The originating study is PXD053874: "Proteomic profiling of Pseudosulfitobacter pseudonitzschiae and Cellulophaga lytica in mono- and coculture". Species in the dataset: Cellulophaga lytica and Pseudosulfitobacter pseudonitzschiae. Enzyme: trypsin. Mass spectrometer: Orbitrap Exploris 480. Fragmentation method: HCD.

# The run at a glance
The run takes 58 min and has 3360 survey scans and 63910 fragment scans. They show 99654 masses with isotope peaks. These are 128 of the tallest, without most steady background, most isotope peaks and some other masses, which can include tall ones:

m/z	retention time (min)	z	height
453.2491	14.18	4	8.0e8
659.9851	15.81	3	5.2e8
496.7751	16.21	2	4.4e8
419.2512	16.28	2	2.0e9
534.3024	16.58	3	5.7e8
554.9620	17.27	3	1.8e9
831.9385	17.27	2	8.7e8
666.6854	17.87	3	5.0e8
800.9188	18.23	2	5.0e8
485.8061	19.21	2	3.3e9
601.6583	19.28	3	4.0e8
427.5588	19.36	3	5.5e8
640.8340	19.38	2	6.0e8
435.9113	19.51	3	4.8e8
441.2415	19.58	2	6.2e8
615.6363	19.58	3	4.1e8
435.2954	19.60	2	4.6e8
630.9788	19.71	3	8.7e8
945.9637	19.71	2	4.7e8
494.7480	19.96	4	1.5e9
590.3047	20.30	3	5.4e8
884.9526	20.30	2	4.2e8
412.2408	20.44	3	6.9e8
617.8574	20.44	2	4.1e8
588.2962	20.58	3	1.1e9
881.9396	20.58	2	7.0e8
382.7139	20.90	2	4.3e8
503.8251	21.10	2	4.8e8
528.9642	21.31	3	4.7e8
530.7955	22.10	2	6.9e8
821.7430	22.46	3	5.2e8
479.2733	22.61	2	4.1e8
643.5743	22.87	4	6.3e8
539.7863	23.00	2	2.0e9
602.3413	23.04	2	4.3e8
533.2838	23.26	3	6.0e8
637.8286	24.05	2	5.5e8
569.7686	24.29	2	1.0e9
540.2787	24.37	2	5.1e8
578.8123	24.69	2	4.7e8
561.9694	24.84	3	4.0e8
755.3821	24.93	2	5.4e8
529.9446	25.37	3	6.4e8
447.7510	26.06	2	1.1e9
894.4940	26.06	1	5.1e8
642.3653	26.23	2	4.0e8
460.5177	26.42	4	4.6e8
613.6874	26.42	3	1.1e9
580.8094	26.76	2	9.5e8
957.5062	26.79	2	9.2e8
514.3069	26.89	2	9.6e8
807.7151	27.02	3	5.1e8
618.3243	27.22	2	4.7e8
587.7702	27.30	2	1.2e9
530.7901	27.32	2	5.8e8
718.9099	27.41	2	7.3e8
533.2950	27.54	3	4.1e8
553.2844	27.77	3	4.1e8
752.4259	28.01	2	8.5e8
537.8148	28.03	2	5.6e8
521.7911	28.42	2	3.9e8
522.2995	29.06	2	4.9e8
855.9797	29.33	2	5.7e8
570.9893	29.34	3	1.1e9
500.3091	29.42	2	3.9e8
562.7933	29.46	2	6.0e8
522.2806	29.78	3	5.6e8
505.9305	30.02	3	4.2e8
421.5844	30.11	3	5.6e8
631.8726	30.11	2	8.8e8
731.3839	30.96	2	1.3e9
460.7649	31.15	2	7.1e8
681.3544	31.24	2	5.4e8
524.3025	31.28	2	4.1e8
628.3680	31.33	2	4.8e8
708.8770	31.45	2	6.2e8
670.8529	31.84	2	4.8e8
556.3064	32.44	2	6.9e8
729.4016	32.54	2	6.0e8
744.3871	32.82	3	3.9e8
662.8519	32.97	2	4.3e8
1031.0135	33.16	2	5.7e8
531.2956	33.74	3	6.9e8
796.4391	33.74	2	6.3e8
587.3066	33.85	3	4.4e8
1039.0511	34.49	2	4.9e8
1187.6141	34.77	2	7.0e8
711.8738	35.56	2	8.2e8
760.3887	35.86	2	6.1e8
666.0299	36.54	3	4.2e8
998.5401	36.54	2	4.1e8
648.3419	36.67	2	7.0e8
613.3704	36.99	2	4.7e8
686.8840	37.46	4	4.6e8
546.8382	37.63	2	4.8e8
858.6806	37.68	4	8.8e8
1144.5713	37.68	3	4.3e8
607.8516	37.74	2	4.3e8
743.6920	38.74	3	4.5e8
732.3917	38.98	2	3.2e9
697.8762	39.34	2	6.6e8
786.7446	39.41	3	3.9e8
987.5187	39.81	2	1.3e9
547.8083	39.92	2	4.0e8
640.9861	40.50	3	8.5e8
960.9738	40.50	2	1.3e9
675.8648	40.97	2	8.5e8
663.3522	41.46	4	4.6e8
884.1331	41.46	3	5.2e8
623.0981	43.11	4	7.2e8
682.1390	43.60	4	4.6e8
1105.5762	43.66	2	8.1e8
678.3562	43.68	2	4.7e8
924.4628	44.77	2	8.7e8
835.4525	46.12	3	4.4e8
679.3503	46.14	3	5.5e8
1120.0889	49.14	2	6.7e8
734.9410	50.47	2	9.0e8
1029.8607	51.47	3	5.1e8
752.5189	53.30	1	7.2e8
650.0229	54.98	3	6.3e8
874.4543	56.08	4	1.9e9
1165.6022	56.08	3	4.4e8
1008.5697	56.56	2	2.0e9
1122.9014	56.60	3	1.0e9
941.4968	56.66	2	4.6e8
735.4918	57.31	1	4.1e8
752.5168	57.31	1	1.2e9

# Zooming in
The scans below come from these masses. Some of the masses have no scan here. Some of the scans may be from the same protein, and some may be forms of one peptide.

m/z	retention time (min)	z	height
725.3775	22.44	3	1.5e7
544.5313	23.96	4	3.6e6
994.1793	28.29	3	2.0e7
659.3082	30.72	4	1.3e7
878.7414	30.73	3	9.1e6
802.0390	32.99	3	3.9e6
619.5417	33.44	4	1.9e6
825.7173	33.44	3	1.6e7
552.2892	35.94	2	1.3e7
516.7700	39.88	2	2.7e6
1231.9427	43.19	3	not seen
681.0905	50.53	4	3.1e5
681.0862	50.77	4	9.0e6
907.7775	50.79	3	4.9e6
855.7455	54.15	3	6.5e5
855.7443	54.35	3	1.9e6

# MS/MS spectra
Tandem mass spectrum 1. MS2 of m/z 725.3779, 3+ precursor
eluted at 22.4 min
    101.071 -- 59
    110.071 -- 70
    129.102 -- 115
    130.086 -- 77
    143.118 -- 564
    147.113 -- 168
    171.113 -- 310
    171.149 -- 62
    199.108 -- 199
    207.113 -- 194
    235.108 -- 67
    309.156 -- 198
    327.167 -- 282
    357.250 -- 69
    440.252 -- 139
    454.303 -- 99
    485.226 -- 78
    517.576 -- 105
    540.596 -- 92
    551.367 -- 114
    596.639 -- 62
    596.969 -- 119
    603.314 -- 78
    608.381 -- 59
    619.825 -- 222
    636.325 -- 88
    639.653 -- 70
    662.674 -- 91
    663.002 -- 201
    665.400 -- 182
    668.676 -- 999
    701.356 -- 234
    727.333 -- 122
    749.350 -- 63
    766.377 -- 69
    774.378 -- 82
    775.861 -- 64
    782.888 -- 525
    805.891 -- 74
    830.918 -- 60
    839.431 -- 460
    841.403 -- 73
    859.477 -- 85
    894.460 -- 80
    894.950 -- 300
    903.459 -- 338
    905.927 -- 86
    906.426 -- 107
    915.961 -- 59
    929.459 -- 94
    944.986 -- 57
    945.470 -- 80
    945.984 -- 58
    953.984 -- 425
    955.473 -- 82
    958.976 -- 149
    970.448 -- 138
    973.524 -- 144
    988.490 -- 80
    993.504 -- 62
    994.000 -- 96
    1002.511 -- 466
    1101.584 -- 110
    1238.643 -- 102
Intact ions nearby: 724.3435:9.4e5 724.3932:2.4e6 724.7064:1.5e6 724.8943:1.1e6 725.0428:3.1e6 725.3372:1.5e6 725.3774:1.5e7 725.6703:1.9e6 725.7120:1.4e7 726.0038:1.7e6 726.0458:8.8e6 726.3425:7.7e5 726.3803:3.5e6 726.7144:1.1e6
Peak identities: 147.113 y1 +K, 357.250 y3 +PI, 454.303 y4 +P, 608.381 y6 +GP, 665.400 y7 +G, 859.477 y9 +GH, 973.524 y10 +N, 1101.584 y11 +Q, 1238.643 y12 +H, 619.825 y12++, 701.356 y13++ +Y, 782.888 y14++ +Y, 839.431 y15++ +I, 903.459 y16++ +Q, 953.984 y17++ +T, 636.325 y17+++, 1002.511 y18++ +P, 668.676 y18+++, 171.113 b2 +GL, 129.102 y1-H2O, 130.086 y1-NH3, 774.378 y14-NH3++, 830.918 y15-NH3++, 894.950 y16-NH3++, 944.986 y17-H2O++, 945.470 y17-NH3++, 993.504 y18-H2O++, 994.000 y18-NH3++, 143.118 a2, 199.108 PT internal, 309.156 GGPP internal, 327.167 PTQ internal, 440.252 LPTQ internal, 603.314 PTQIY internal, 766.377 PTQIYY internal, 101.071 imm Q, 110.071 imm H
Sequence: GLPTQIYYHQNGHGGPPPIK
Posterior probability: 0.99
Source protein: Xaa-Pro dipeptidyl-peptidase (Celly_2678, F0RAD2)

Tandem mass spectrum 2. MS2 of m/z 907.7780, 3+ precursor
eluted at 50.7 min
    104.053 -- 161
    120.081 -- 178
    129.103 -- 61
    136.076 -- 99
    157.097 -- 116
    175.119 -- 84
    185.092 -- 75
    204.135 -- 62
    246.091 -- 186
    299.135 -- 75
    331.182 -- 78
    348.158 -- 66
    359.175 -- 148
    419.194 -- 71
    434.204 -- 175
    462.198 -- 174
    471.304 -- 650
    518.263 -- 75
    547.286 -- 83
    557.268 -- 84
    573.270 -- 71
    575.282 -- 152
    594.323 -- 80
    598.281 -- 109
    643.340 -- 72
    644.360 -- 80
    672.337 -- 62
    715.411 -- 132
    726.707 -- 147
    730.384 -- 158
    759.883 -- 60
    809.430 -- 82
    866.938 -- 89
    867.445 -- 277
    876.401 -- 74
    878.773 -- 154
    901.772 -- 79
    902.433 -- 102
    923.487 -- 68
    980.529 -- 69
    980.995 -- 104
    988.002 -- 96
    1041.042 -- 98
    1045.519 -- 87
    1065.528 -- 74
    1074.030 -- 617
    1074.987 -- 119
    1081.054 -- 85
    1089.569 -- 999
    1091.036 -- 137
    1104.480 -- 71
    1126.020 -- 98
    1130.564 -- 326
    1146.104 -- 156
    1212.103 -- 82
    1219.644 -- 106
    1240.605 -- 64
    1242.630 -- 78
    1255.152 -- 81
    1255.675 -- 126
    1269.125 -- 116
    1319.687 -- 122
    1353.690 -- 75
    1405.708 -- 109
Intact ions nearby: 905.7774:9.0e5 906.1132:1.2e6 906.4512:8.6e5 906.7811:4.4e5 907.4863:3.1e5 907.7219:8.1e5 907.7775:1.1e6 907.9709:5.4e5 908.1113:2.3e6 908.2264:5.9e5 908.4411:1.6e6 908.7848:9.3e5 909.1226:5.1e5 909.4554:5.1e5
Peak identities: 175.119 y1 +R, 471.304 y4 +PAK, 730.384 y7 +SGD, 867.445 y8 +H, 980.529 y9 +I, 1242.630 y11 +DF, 1405.708 y12 +Y, 759.883 y13++ +L, 809.430 y14++ +V, 866.938 y15++ +D, 923.487 y16++ +I, 980.995 y17++ +D, 1045.519 y18++ +E, 1074.030 y19++ +G, 1130.564 y20++ +L, 1212.103 y21++ +Y, 1240.605 y22++ +G, 1269.125 y23++ +G, 878.773 y24+++ +P, 185.092 b2 +SP, 299.135 b4 +GG, 462.198 b5 +Y, 575.282 b6 +L, 1104.480 b11, 1126.020 b21++, 1065.528 y19-NH3++, 557.268 b6-H2O, 157.097 a2, 434.204 a5, 547.286 a6, 901.772 prec-H2O+++, 120.081 imm F, 136.076 imm Y
Sequence: SPGGYLGEDIDVLYDFIHSGDPAKR
Posterior probability: 0.99
Source protein: Xaa-Pro dipeptidyl-peptidase (Celly_2678, F0RAD2)

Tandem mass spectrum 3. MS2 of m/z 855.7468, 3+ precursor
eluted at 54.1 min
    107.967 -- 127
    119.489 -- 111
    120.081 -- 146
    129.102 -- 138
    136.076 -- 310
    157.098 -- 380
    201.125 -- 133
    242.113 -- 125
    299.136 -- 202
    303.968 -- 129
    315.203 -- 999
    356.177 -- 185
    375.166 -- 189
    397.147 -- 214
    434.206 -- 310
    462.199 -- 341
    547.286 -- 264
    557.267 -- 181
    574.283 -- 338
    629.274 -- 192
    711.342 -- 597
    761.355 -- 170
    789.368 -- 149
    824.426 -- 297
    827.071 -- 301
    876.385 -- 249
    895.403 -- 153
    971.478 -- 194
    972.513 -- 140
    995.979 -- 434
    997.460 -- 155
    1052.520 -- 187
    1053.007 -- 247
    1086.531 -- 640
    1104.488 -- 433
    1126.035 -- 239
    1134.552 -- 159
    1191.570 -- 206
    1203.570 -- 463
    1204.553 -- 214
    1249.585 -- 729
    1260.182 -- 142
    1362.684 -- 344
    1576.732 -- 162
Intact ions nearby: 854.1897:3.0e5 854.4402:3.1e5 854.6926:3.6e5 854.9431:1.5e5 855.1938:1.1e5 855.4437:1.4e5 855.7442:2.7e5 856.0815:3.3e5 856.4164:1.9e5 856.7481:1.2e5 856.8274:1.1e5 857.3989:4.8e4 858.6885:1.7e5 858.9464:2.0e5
Relative to scan 2, the neutral mass is about 156.09 Da lighter. The peaks in common include scan 2's b4, b5, b11 and b21++. Shifted by that mass: scan 2's y4 to 315.203 (y3 here), y7 to 574.283 (y6 here), y8 to 711.342 (y7 here), y9 to 824.426 (y8 here), y11 to 1086.531 (y10 here).
Peak identities: 315.203 y3 +PAK, 574.283 y6 +SGD, 711.342 y7 +H, 356.177 y7++, 824.426 y8 +I, 971.478 y9 +F, 1086.531 y10 +D, 1249.585 y11 +Y, 1362.684 y12 +L, 995.979 y18++, 1052.520 y19++ +L, 242.113 b3 +SPG, 299.136 b4 +G, 462.199 b5 +Y, 761.355 b8 +LGE, 876.385 b9 +D, 1104.488 b11 +ID, 1203.570 b12 +V, 1126.035 b21++, 129.102 y1-H2O, 201.125 y2-NH3, 557.267 b6-H2O, 1576.732 b15-H2O, 157.098 a2, 434.206 a5, 375.166 PGGY internal, 397.147 HSGD internal, 120.081 imm F, 136.076 imm Y
Sequence: SPGGYLGEDIDVLYDFIHSGDPAK
Posterior probability: 0.98
Source protein: Xaa-Pro dipeptidyl-peptidase (Celly_2678, F0RAD2)

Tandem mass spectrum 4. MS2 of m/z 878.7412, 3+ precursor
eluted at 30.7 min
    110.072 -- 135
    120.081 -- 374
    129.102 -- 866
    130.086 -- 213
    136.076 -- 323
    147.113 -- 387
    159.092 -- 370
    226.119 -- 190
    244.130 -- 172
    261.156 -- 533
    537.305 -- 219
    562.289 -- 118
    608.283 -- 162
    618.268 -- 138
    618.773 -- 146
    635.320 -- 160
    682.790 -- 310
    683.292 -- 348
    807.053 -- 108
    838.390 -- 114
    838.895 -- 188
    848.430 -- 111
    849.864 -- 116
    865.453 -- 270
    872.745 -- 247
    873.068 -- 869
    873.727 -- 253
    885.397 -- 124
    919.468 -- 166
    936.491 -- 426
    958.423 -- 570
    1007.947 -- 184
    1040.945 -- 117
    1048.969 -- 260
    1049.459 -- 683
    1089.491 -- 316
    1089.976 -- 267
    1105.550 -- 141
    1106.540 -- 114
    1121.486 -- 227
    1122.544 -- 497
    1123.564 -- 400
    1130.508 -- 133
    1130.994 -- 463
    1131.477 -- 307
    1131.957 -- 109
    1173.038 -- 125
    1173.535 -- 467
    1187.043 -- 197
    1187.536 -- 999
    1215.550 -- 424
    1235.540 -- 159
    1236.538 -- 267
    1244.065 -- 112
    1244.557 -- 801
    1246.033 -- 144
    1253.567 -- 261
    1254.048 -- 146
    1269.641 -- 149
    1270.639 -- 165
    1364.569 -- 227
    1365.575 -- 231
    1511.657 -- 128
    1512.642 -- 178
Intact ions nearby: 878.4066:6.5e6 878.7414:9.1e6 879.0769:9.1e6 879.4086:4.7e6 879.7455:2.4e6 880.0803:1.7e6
Peak identities: 147.113 y1 +K, 261.156 y2 +N, 537.305 y4 +YL, 865.453 y7 +GRD, 936.491 y8 +A, 1269.641 y10 +FW, 635.320 y10++, 838.390 y13++ +YNE, 958.423 b9, 1121.486 b10 +Y, 1235.540 b11 +N, 618.268 b11++, 1364.569 b12 +E, 682.790 b12++, 1511.657 b13 +F, 1048.969 b18++, 1187.043 b20++ +YL, 1244.065 b21++ +N, 129.102 y1-H2O, 130.086 y1-NH3, 244.130 y2-NH3, 848.430 y7-NH3, 919.468 y8-NH3, 1105.550 y9-NH3, 120.081 imm F, 136.076 imm Y, 159.092 imm W, 618.773 b11++ 13C, 683.292 b12++ 13C, 838.895 y13++ 13C, 1187.536 b20++ 13C, 1236.538 b11 13C, 1244.557 b21++ 13C, 1270.639 y10 13C, 1365.575 b12 13C
Sequence: NGLDRETGDYNEFWAGRDYLNK picked at isotope +1
Posterior probability: 0.99
Source protein: Xaa-Pro dipeptidyl-peptidase (Celly_2678, F0RAD2)

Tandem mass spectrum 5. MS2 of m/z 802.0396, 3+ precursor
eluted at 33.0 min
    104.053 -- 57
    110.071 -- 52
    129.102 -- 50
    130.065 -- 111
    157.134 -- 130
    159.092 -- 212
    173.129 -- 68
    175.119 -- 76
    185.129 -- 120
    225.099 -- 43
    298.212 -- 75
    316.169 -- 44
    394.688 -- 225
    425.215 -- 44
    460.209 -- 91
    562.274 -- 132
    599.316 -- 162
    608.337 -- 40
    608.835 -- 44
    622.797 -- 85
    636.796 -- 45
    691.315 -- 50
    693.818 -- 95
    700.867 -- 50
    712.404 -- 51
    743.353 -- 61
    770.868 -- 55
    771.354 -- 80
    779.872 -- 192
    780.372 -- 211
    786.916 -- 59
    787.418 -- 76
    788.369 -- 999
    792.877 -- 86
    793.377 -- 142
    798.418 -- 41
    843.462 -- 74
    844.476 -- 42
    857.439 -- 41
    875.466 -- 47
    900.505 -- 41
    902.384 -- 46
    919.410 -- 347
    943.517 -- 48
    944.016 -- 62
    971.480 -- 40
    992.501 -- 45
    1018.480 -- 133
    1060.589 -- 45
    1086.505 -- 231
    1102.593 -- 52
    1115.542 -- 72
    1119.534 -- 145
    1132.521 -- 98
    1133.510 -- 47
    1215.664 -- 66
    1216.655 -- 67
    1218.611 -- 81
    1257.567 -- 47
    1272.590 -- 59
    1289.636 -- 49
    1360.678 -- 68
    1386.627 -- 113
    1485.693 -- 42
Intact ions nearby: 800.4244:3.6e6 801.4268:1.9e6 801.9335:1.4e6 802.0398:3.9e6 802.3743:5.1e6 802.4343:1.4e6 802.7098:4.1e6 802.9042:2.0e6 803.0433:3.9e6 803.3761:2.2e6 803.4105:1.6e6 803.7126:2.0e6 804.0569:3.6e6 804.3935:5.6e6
Peak identities: 175.119 y1 +R, 425.215 y3 +SY, 562.274 y4 +H, 691.315 y5 +E, 788.369 y6 +P, 394.688 y6++, 919.410 y7 +M, 460.209 y7++, 1018.480 y8 +V, 1132.521 y9 +N, 185.129 b2 +AL, 298.212 b3 +L, 857.439 b8, 971.480 b9 +N, 1086.505 b10 +D, 1272.590 b11 +W, 636.796 b11++, 1386.627 b12 +N, 693.818 b12++, 1485.693 b13 +V, 743.353 b13++, 902.384 y7-NH3, 157.134 a2, 225.099 SH internal, 104.053 imm M, 110.071 imm H, 159.092 imm W
Sequence: ALLMSHGFNDWNVMPEHSYR
Posterior probability: 0.99
Source protein: Xaa-Pro dipeptidyl-peptidase (Celly_2678, F0RAD2)

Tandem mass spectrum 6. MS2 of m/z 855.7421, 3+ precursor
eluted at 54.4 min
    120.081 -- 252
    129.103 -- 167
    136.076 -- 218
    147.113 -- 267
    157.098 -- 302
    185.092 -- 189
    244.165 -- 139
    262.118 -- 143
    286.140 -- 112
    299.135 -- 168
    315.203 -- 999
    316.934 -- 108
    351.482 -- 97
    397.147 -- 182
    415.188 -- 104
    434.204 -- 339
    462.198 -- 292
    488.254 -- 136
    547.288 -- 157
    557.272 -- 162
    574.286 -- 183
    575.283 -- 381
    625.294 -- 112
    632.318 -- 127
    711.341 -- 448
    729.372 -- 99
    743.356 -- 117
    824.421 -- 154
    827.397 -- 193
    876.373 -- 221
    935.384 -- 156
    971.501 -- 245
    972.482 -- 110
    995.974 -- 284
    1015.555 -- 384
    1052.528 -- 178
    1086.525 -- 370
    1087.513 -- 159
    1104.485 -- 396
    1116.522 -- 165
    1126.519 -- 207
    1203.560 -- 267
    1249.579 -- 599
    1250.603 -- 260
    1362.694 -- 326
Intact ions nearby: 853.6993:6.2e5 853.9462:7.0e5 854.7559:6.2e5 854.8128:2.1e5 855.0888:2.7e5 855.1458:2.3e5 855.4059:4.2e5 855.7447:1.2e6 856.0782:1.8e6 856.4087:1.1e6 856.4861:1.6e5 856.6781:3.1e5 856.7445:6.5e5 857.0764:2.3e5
The same precursor as scan 3 and at about the same time. Shared peaks include that scan's y7, y8, y9, y10, y11, y12, y18++ and y19++.
Peak identities: 147.113 y1 +K, 315.203 y3 +PA, 574.286 y6 +SGD, 711.341 y7 +H, 824.421 y8 +I, 971.501 y9 +F, 1086.525 y10 +D, 1249.579 y11 +Y, 625.294 y11++, 1362.694 y12 +L, 995.974 y18++, 1052.528 y19++ +L, 185.092 b2 +SP, 299.135 b4 +GG, 462.198 b5 +Y, 575.283 b6 +L, 876.373 b9 +GED, 1104.485 b11 +ID, 1203.560 b12 +V, 129.103 y1-H2O, 557.272 b6-H2O, 157.098 a2, 434.204 a5, 547.288 a6, 397.147 HSGD internal, 488.254 PGGYL internal, 120.081 imm F, 136.076 imm Y
Sequence: SPGGYLGEDIDVLYDFIHSGDPAK
Posterior probability: 0.98
Source protein: Xaa-Pro dipeptidyl-peptidase (Celly_2678, F0RAD2)

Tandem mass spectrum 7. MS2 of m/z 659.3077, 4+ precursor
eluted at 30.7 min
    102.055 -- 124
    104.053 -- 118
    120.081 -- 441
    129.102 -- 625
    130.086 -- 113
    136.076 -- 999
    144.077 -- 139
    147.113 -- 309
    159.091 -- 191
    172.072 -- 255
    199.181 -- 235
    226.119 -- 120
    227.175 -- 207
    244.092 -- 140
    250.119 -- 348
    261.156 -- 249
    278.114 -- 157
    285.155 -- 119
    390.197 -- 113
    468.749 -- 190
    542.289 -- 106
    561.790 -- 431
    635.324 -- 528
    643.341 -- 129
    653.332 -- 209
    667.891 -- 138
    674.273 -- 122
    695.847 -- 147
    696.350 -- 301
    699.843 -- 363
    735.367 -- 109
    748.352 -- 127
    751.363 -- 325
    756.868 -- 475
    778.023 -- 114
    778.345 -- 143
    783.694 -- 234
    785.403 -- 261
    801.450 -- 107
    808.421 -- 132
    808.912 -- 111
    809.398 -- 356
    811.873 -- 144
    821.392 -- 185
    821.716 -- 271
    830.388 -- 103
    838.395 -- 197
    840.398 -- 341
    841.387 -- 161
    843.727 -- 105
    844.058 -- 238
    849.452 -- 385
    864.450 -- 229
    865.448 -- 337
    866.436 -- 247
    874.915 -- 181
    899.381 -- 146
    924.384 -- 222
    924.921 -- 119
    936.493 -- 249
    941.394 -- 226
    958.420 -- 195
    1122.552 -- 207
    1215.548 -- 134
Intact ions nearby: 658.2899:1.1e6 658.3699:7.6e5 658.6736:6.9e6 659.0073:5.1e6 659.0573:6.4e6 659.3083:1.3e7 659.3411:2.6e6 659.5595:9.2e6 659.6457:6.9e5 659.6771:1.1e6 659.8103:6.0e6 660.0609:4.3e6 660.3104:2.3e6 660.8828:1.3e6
Peak identities: 147.113 y1 +K, 261.156 y2 +N, 808.421 y6, 865.448 y7 +G, 936.493 y8 +A, 468.749 y8++, 1122.552 y9 +W, 561.790 y9++, 635.324 y10++ +F, 699.843 y11++ +E, 756.868 y12++ +N, 838.395 y13++ +Y, 783.694 y19+++, 821.392 y20+++ +L, 840.398 y21+++ +G, 172.072 b2 +NG, 285.155 b3 +L, 958.420 b9, 129.102 y1-H2O, 130.086 y1-NH3, 748.352 y12-NH3++, 941.394 b9-NH3, 674.273 b12-NH3++, 144.077 a2, 244.092 NE internal, 250.119 YN-CO internal, 278.114 YN internal, 102.055 imm E, 120.081 imm F, 136.076 imm Y, 159.091 imm W
Sequence: NGLDRETGDYNEFWAGRDYLNK picked at isotope +1
Posterior probability: 0.99
Source protein: Xaa-Pro dipeptidyl-peptidase (Celly_2678, F0RAD2)

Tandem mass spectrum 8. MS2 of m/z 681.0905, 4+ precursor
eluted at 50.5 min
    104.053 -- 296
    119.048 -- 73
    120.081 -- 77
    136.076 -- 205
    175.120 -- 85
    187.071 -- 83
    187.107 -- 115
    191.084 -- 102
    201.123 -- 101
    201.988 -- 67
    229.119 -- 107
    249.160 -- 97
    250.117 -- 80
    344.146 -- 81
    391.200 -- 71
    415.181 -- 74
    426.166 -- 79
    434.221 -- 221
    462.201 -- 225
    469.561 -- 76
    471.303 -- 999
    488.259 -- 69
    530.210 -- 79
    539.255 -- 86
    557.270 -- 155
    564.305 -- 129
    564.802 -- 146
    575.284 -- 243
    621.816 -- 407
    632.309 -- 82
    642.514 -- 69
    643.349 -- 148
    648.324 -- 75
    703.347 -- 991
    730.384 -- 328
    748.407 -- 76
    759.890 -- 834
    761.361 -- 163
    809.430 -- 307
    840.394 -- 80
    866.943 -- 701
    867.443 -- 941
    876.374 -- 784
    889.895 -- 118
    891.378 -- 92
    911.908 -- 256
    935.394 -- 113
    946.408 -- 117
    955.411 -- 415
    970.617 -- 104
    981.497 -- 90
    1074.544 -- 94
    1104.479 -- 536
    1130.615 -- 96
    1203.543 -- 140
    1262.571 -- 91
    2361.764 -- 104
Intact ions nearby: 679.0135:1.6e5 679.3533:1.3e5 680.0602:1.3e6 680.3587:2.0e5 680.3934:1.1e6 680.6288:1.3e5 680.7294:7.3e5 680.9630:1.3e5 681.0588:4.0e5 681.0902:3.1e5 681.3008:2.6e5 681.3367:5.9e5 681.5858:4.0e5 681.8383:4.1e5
Same neutral mass as scan 2, at another charge and at about the same time. Shared peaks include scan 2's b11, y1, y4, y7, y8, y13++, y14++ and y15++.
Peak identities: 175.120 y1 +R, 471.303 y4 +PAK, 643.349 y6 +GD, 730.384 y7 +S, 867.443 y8 +H, 434.221 y8++, 564.305 y10++ +FI, 621.816 y11++ +D, 703.347 y12++ +Y, 759.890 y13++ +L, 809.430 y14++ +V, 866.943 y15++ +D, 462.201 b5, 575.284 b6 +L, 632.309 b7 +G, 761.361 b8 +E, 876.374 b9 +D, 1104.479 b11 +ID, 1203.543 b12 +V, 557.270 b6-H2O, 187.071 GE internal, 201.123 DI-CO internal, 229.119 DI internal, 344.146 DID internal, 391.200 GGYL internal, 415.181 LGED internal, 426.166 YDF internal, 539.255 LYDF internal, 120.081 imm F, 136.076 imm Y, 564.802 y10++ 13C
Sequence: SPGGYLGEDIDVLYDFIHSGDPAKR
Posterior probability: 0.85
Alternative assignments: PSGGYLGEDIDVLYDFIHSGDPAKR - 0.05
Two adjacent residues could be the other way round.
Source protein: Xaa-Pro dipeptidyl-peptidase (Celly_2678, F0RAD2)

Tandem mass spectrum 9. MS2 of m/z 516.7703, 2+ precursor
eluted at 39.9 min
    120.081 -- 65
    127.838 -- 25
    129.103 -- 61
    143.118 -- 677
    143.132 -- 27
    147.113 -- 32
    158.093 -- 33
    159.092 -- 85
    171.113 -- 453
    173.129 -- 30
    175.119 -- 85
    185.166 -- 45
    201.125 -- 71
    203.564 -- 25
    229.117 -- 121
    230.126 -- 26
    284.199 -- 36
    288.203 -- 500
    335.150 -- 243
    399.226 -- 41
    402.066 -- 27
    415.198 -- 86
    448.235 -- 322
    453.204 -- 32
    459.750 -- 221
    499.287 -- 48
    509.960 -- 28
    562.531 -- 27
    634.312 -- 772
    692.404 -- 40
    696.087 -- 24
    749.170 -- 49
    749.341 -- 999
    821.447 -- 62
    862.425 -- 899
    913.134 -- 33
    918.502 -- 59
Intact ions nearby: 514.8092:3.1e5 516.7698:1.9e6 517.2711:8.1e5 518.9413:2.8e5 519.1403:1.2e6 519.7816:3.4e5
Peak identities: 175.119 y1 +R, 335.150 y3 +CG, 448.235 y4 +L, 634.312 y5 +W, 749.341 y6 +D, 862.425 y7 +I, 171.113 b2 +AV, 284.199 b3 +I, 399.226 b4 +D, 158.093 y1-NH3, 143.118 a2, 201.125 ID-CO internal, 229.117 ID internal, 415.198 IDW internal, 159.092 imm W
Sequence: AVIDWLCGR
Posterior probability: 0.90
Source protein: Xaa-Pro dipeptidyl-peptidase (Celly_2678, F0RAD2)

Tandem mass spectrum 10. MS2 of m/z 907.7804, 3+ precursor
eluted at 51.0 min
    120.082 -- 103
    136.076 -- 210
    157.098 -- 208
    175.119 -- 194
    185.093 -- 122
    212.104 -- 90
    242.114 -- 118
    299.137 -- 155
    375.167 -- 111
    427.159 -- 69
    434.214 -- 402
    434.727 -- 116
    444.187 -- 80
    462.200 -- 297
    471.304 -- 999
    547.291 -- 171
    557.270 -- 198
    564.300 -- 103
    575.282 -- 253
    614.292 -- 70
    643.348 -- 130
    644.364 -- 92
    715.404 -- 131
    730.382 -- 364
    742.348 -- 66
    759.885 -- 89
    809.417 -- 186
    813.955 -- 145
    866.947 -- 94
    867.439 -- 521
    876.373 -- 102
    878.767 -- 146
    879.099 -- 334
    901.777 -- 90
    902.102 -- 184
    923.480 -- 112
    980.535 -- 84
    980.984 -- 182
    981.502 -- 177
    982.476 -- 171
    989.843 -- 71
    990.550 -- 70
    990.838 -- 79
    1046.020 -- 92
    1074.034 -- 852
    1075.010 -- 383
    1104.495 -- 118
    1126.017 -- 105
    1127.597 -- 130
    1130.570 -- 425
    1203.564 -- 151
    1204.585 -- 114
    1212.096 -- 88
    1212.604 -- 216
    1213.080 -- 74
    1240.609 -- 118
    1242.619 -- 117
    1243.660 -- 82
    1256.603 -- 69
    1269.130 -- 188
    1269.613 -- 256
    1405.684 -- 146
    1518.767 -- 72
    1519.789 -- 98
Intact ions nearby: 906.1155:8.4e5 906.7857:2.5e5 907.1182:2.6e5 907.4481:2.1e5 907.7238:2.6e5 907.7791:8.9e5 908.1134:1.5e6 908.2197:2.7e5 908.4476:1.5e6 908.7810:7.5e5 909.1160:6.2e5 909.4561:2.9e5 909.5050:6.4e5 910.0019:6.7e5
The same precursor as scan 2 and at about the same time. The peaks in common include that scan's y16++, y17++, y19++, y20++, y21++, y22++, y23++ and y24+++.
Peak identities: 175.119 y1 +R, 471.304 y4 +PAK, 643.348 y6 +GD, 730.382 y7 +S, 867.439 y8 +H, 980.535 y9 +I, 1127.597 y10 +F, 564.300 y10++, 1242.619 y11 +D, 1405.684 y12 +Y, 1518.767 y13 +L, 759.885 y13++, 809.417 y14++ +V, 866.947 y15++ +D, 923.480 y16++ +I, 980.984 y17++ +D, 1074.034 y19++ +GE, 1130.570 y20++ +L, 1212.096 y21++ +Y, 1240.609 y22++ +G, 1269.130 y23++ +G, 878.767 y24+++ +P, 185.093 b2 +SP, 242.114 b3 +G, 299.137 b4 +G, 462.200 b5 +Y, 575.282 b6 +L, 876.373 b9 +GED, 1104.495 b11 +ID, 1203.564 b12 +V, 1126.017 b21++, 444.187 b5-H2O, 557.270 b6-H2O, 614.292 b7-H2O, 157.098 a2, 547.291 a6, 901.777 prec-H2O+++, 902.102 prec-NH3+++, 212.104 PGG internal, 375.167 PGGY internal, 120.082 imm F, 136.076 imm Y, 879.099 y24+++ 13C, 1212.604 y21++ 13C
Sequence: SPGGYLGEDIDVLYDFIHSGDPAKR
Posterior probability: 0.99
Source protein: Xaa-Pro dipeptidyl-peptidase (Celly_2678, F0RAD2)

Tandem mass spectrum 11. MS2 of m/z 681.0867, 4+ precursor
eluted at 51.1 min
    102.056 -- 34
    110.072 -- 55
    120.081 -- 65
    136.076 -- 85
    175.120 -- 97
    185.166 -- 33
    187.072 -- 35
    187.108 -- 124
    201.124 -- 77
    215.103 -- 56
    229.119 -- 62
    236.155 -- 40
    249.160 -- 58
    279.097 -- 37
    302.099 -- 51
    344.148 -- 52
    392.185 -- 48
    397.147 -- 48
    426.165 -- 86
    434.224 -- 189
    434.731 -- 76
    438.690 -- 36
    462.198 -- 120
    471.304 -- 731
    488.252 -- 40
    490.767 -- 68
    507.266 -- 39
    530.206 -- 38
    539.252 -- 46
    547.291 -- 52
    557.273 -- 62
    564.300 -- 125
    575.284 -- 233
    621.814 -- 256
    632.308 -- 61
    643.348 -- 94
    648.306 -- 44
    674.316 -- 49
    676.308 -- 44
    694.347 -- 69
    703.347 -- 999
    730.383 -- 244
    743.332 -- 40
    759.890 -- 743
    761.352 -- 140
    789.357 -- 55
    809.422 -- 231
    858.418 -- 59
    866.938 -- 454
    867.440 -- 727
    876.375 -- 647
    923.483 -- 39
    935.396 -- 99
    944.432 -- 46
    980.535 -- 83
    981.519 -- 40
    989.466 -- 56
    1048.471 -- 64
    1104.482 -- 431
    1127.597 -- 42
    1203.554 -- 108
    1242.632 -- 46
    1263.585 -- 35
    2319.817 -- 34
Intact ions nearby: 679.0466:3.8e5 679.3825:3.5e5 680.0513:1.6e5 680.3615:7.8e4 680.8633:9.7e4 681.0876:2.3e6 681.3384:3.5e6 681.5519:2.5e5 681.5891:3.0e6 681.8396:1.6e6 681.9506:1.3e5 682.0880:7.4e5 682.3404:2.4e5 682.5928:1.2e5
Same neutral mass as scan 10, at another charge and at about the same time. Shared peaks include that scan's y9, y10, y10++, y11, y13++, y14++, y15++ and y16++.
Peak identities: 175.120 y1 +R, 471.304 y4 +PAK, 236.155 y4++, 643.348 y6 +GD, 730.383 y7 +S, 867.440 y8 +H, 434.224 y8++, 980.535 y9 +I, 490.767 y9++, 1127.597 y10 +F, 564.300 y10++, 1242.632 y11 +D, 621.814 y11++, 703.347 y12++ +Y, 759.890 y13++ +L, 809.422 y14++ +V, 866.938 y15++ +D, 923.483 y16++ +I, 462.198 b5, 575.284 b6 +L, 632.308 b7 +G, 761.352 b8 +E, 876.375 b9 +D, 989.466 b10 +I, 1104.482 b11 +D, 1203.554 b12 +V, 694.347 y12-H2O++, 858.418 y15-NH3++, 557.273 b6-H2O, 743.332 b8-H2O, 547.291 a6, 187.072 GE internal, 187.108 DV-CO internal, 201.124 DI-CO internal, 215.103 DV internal, 229.119 DI internal, 279.097 YD internal, 302.099 GED internal, 344.148 DID internal, 397.147 HSGD internal, 426.165 YDF internal, 488.252 PGGYL internal, 539.252 LYDF internal, 102.056 imm E, 110.072 imm H, 120.081 imm F, 136.076 imm Y
Sequence: SPGGYLGEDIDVLYDFIHSGDPAKR
Posterior probability: 0.85
Alternative assignments: PSGGYLGEDIDVLYDFIHSGDPAKR - 0.15
Two adjacent residues could be the other way round.
Source protein: Xaa-Pro dipeptidyl-peptidase (Celly_2678, F0RAD2)

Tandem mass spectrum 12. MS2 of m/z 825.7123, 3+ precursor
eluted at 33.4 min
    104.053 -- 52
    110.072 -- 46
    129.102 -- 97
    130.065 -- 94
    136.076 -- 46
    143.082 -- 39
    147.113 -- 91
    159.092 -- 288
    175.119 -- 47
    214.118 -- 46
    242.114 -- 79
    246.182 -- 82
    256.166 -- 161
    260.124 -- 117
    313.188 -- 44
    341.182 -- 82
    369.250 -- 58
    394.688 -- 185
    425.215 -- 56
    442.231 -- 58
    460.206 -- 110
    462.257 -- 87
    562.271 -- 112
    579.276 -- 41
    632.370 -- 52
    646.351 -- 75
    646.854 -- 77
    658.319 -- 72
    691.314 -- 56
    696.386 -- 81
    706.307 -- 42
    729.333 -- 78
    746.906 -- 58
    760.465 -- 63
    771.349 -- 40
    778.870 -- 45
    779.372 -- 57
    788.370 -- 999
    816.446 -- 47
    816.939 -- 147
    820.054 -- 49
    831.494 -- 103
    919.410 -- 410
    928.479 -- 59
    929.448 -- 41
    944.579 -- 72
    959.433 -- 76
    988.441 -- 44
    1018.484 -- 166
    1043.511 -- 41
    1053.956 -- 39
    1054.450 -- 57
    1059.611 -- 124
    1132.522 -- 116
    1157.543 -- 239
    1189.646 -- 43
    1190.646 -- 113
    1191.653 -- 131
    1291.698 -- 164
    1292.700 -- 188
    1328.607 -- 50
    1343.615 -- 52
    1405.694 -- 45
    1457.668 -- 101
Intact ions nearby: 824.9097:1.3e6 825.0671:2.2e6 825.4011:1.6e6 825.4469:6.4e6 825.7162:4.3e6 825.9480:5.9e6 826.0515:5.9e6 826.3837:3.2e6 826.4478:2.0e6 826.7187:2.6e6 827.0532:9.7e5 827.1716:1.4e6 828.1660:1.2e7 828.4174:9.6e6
Relative to scan 5, this peptide measures about 71.02 Da heavier. The peaks in common include scan 5's y4, y5, y6, y6++, y7, y7++, y8 and y9. Moved by the same mass, divided by the ion's charge: that scan's b10 to 1157.543 (b11 here), b11 to 1343.615 (b12 here), b12 to 1457.668 (b13 here), b12++ to 729.333 (b13++ here), b13++ to 778.870 (b14++ here).
Peak identities: 175.119 y1 +R, 425.215 y3 +SY, 562.271 y4 +H, 691.314 y5 +E, 788.370 y6 +P, 394.688 y6++, 919.410 y7 +M, 460.206 y7++, 1018.484 y8 +V, 1132.522 y9 +N, 988.441 y16++, 1053.956 y17++ +M, 143.082 b2 +AA, 256.166 b3 +L, 369.250 b4 +L, 928.479 b9, 1157.543 b11 +ND, 579.276 b11++, 1343.615 b12 +W, 1457.668 b13 +N, 729.333 b13++, 778.870 b14++ +V, 771.349 y6-NH3, 214.118 NV internal, 104.053 imm M, 110.072 imm H, 136.076 imm Y, 159.092 imm W, 779.372 b14++ 13C, 1054.450 y17++ 13C
Sequence: AALLMSHGFNDWNVMPEHSYR
Posterior probability: 0.90
Source protein: Xaa-Pro dipeptidyl-peptidase (Celly_2678, F0RAD2)
Likely interfering peptide: TGTVTMDIAKAVSEVK, charge 2, m/z 825.45; its peaks: 147.113 y1, 246.182 y2, 260.124 b3, 462.257 y4, 706.307 b7, 831.494 y8, 944.579 y9, 1059.611 y10, 1190.646 y11, 1291.698 y12

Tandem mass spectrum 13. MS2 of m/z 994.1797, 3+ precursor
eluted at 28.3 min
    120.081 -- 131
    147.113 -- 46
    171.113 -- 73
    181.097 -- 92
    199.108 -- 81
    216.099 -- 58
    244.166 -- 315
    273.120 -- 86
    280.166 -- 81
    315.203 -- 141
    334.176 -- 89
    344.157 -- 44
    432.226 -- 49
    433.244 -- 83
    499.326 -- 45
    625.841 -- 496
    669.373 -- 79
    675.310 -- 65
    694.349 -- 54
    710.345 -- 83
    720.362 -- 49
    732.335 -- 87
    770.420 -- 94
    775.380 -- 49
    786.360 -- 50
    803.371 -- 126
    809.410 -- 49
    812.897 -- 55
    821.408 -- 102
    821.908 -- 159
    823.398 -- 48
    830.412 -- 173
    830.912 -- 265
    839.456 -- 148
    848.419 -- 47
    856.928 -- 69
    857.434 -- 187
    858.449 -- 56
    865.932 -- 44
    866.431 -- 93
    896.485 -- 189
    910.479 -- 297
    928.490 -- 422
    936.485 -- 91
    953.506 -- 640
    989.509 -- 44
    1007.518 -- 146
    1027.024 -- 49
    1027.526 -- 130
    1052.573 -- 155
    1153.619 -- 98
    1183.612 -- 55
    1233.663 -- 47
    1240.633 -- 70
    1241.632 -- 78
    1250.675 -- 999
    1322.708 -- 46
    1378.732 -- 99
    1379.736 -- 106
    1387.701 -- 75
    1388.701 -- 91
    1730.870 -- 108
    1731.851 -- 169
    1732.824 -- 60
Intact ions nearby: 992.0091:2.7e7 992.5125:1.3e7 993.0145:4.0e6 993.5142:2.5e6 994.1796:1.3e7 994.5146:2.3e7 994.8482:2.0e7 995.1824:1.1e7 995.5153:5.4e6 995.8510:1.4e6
Peak identities: 147.113 y1 +K, 244.166 y2 +P, 315.203 y3 +A, 499.326 y5 +AL, 839.456 y8 +PNE, 896.485 y9 +G, 953.506 y10 +G, 1052.573 y11 +V, 1153.619 y12 +T, 1250.675 y13 +P, 625.841 y13++, 1378.732 y15 +GA, 1027.024 y22++, 334.176 b3 +GYI, 433.244 b4 +V, 669.373 b6 +VH, 770.420 b7 +T, 928.490 b9 +SA, 1183.612 b12 +PGT, 1240.633 b13 +G, 1387.701 b14 +F, 694.349 b14++, 830.412 b17++ +SQG, 865.932 b18++ +A, 936.485 y10-NH3, 910.479 b9-H2O, 821.408 b17-H2O++, 856.928 b18-H2O++, 171.113 PT-CO internal, 181.097 PT-H2O internal, 199.108 PT internal, 216.099 SQ internal, 273.120 SQG internal, 344.157 SQGA internal, 120.081 imm F, 821.908 b17-H2O++ 13C, 830.912 b17++ 13C, 1241.632 b13 13C, 1379.736 y15 13C, 1388.701 b14 13C
Sequence: GYIVVHTSAPGTGFSQGAPTVGGPNEALAPK
Posterior probability: 0.99
Source protein: Xaa-Pro dipeptidyl-peptidase (Celly_2678, F0RAD2)

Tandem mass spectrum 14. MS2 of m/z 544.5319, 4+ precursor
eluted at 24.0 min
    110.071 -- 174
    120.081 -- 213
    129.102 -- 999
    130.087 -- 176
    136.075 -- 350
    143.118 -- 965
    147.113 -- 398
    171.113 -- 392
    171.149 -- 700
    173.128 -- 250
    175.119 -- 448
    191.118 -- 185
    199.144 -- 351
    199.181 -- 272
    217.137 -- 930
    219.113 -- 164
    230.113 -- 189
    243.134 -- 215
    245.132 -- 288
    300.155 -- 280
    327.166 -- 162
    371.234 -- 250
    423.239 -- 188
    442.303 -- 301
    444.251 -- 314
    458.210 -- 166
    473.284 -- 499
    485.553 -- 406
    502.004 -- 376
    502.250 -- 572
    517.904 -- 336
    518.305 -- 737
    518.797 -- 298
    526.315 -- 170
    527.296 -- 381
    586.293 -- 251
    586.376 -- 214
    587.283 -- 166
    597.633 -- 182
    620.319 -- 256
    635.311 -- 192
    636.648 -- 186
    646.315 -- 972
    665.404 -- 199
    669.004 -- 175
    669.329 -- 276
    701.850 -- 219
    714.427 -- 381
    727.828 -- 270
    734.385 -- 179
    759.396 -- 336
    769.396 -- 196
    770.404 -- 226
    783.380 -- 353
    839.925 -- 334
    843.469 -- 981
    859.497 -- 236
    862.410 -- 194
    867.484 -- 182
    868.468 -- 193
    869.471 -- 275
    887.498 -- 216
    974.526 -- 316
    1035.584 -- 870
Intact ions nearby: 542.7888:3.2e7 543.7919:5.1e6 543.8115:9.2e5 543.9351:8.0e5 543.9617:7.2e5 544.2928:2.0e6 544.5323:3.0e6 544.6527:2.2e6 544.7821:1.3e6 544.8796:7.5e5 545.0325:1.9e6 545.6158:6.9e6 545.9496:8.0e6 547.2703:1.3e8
Relative to scan 1, the neutral mass is about 0.99 Da heavier. The peaks in common include that scan's b2, y1 and y7. Moved by the same mass, divided by the ion's charge: that scan's y12++ to 620.319, y13++ to 701.850, y14++ to 783.380, y15++ to 839.925, y17+++ to 636.648.
Peak identities: 147.113 y1 +K, 665.404 y7, 620.319 y12++, 701.850 y13++ +Y, 783.380 y14++ +Y, 839.925 y15++ +I, 636.648 y17+++ +TQ, 669.004 y18+++ +P, 502.004 y18++++, 171.113 b2 +GL, 129.102 y1-H2O, 130.087 y1-NH3, 143.118 a2, 110.071 imm H, 136.075 imm Y
Sequence: GLPTQIYYHQN[Deamidated]GHGGPPPIK
Posterior probability: 0.75
Alternative assignments: GLPTQIYYHQ[Deamidated]NGHGGPPPIK - 0.05
The site of the modification is ambiguous.
Source protein: Xaa-Pro dipeptidyl-peptidase (Celly_2678, F0RAD2)

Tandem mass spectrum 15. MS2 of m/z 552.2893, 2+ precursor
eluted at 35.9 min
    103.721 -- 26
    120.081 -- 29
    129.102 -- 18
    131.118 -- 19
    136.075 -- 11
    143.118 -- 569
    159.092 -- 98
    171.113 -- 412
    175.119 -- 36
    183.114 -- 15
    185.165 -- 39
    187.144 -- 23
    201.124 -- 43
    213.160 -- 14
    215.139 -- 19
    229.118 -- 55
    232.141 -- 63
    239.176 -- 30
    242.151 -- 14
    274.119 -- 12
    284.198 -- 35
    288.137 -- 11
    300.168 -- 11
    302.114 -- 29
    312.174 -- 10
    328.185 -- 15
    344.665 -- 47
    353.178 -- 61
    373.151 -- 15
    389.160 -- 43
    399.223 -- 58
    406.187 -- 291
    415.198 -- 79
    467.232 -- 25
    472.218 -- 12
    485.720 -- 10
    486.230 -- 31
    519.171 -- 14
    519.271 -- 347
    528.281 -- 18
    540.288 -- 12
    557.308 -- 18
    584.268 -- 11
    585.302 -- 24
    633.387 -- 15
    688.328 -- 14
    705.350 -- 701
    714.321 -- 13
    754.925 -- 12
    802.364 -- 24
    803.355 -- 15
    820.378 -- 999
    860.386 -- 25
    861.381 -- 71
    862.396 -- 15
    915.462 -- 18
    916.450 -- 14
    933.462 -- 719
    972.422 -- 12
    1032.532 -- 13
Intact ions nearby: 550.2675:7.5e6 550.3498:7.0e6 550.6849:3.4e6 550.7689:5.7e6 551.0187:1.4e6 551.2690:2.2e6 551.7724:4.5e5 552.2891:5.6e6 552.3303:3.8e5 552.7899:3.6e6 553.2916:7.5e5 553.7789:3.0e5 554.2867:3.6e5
Compared with scan 9, this peptide measures about 71.04 Da heavier. Recurring here: scan 9's b2, b3, b4 and y1. Shifted by that mass: that scan's y3 to 406.187, y4 to 519.271, y5 to 705.350, y6 to 820.378, y7 to 933.462.
Peak identities: 175.119 y1 +R, 232.141 y2 +G, 406.187 y3 +C[+71.0371], 519.271 y4 +L, 705.350 y5 +W, 353.178 y5++, 820.378 y6 +D, 933.462 y7 +I, 467.232 y7++, 1032.532 y8 +V, 171.113 b2 +AV, 284.198 b3 +I, 399.223 b4 +D, 585.302 b5 +W, 389.160 y3-NH3, 688.328 y5-NH3, 344.665 y5-NH3++, 802.364 y6-H2O, 803.355 y6-NH3, 143.118 a2, 557.308 a5, 185.165 VI-CO internal, 201.124 ID-CO internal, 213.160 VI internal, 229.118 ID internal, 274.119 DW-CO internal, 288.137 LC[+71.0371] internal, 302.114 DW internal, 328.185 VID internal, 415.198 IDW internal, 528.281 IDWL internal, 159.092 imm W
Sequence: AVIDWLC[+71.0371]GR
Posterior probability: 0.90
Source protein: Xaa-Pro dipeptidyl-peptidase (Celly_2678, F0RAD2)

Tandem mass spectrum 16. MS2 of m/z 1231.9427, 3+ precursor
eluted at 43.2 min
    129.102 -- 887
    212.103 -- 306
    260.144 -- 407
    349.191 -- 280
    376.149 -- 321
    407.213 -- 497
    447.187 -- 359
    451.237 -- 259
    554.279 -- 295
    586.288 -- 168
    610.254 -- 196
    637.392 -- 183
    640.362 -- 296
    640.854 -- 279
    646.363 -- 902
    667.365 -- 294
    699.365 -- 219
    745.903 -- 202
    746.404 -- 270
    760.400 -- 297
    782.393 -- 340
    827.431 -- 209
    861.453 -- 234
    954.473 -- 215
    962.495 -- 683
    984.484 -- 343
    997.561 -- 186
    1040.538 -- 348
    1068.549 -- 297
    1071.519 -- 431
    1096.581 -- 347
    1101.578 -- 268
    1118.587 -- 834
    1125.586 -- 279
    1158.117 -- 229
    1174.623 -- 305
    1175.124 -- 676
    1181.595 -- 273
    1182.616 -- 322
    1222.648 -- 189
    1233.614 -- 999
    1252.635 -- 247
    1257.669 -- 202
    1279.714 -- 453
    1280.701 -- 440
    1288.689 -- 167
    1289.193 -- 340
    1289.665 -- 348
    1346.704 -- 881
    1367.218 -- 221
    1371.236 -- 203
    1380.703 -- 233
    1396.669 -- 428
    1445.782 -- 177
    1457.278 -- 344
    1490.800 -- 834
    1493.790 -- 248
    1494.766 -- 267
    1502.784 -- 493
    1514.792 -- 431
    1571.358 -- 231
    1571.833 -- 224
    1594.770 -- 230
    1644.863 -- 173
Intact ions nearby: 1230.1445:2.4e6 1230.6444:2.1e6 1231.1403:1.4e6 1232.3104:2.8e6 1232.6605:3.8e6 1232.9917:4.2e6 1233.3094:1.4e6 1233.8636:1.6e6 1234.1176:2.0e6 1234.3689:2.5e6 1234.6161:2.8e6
Peak identities: 637.392 y5, 997.561 y8 +FNV, 1279.714 y11 +PNA, 640.362 y11++, 1490.800 y13 +PN, 745.903 y13++, 827.431 y14++ +Y, 984.484 b8, 1071.519 b9 +S, 1396.669 b12 +PNN, 1594.770 b14 +PT, 129.102 y1-H2O, 746.404 y13++ 13C
Sequence: AWIVRENDSPNNPTPYDAYPNPNAFNVTLYLK
Posterior probability: 0.90
Source protein: Xaa-Pro dipeptidyl-peptidase (Celly_2678, F0RAD2)
Likely interfering peptide: MKFFIDTANLAQIKEAQELGVLDGVTTNPSLMAK, charge 3, m/z 1231.98; its peaks: 260.144 b2, 349.191 y3, 407.213 b3, 554.279 b4, 646.363 y6, 667.365 b5, 760.400 y7, 782.393 b6, 861.453 y8, 954.473 b8, 962.495 y9, 1118.587 y11, 1181.595 b10, 1233.614 y12, 1252.635 b11, 1346.704 y13, 1380.703 b12, 1493.790 b13, 1502.784 y15

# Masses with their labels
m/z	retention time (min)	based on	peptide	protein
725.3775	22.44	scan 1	GLPTQIYYHQNGHGGPPPIK	Xaa-Pro dipeptidyl-peptidase (F0RAD2)
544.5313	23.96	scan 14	GLPTQIYYHQN[Deamidated]GHGGPPPIK (site uncertain)	Xaa-Pro dipeptidyl-peptidase (F0RAD2)
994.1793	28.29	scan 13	GYIVVHTSAPGTGFSQGAPTVGGPNEALAPK	Xaa-Pro dipeptidyl-peptidase (F0RAD2)
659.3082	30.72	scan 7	NGLDRETGDYNEFWAGRDYLNK picked at isotope +1	Xaa-Pro dipeptidyl-peptidase (F0RAD2)
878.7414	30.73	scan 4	NGLDRETGDYNEFWAGRDYLNK picked at isotope +1	Xaa-Pro dipeptidyl-peptidase (F0RAD2)
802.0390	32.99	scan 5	ALLMSHGFNDWNVMPEHSYR	Xaa-Pro dipeptidyl-peptidase (F0RAD2)
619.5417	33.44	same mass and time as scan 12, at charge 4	AALLMSHGFNDWNVMPEHSYR	Xaa-Pro dipeptidyl-peptidase (F0RAD2)
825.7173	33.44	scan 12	AALLMSHGFNDWNVMPEHSYR	Xaa-Pro dipeptidyl-peptidase (F0RAD2)
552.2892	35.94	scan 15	AVIDWLC[+71.0371]GR	Xaa-Pro dipeptidyl-peptidase (F0RAD2)
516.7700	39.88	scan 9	AVIDWLCGR	Xaa-Pro dipeptidyl-peptidase (F0RAD2)
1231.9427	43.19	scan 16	AWIVRENDSPNNPTPYDAYPNPNAFNVTLYLK	Xaa-Pro dipeptidyl-peptidase (F0RAD2)
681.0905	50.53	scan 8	SPGGYLGEDIDVLYDFIHSGDPAKR	Xaa-Pro dipeptidyl-peptidase (F0RAD2)
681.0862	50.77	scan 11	SPGGYLGEDIDVLYDFIHSGDPAKR	Xaa-Pro dipeptidyl-peptidase (F0RAD2)
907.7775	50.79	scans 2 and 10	SPGGYLGEDIDVLYDFIHSGDPAKR	Xaa-Pro dipeptidyl-peptidase (F0RAD2)
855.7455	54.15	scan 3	SPGGYLGEDIDVLYDFIHSGDPAK	Xaa-Pro dipeptidyl-peptidase (F0RAD2)
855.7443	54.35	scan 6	SPGGYLGEDIDVLYDFIHSGDPAK	Xaa-Pro dipeptidyl-peptidase (F0RAD2)

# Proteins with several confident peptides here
- Scans 1, 2, 3, 4, 5, 6, 7, 8, 9, 10, 11, 12, 13, 14, 15 and 16: 9 peptides of Xaa-Pro dipeptidyl-peptidase (Celly_2678, F0RAD2). These scans cover residues 152-191, 260-284, 298-319, 325-345, 354-373 and 396-427 of its 614 residues.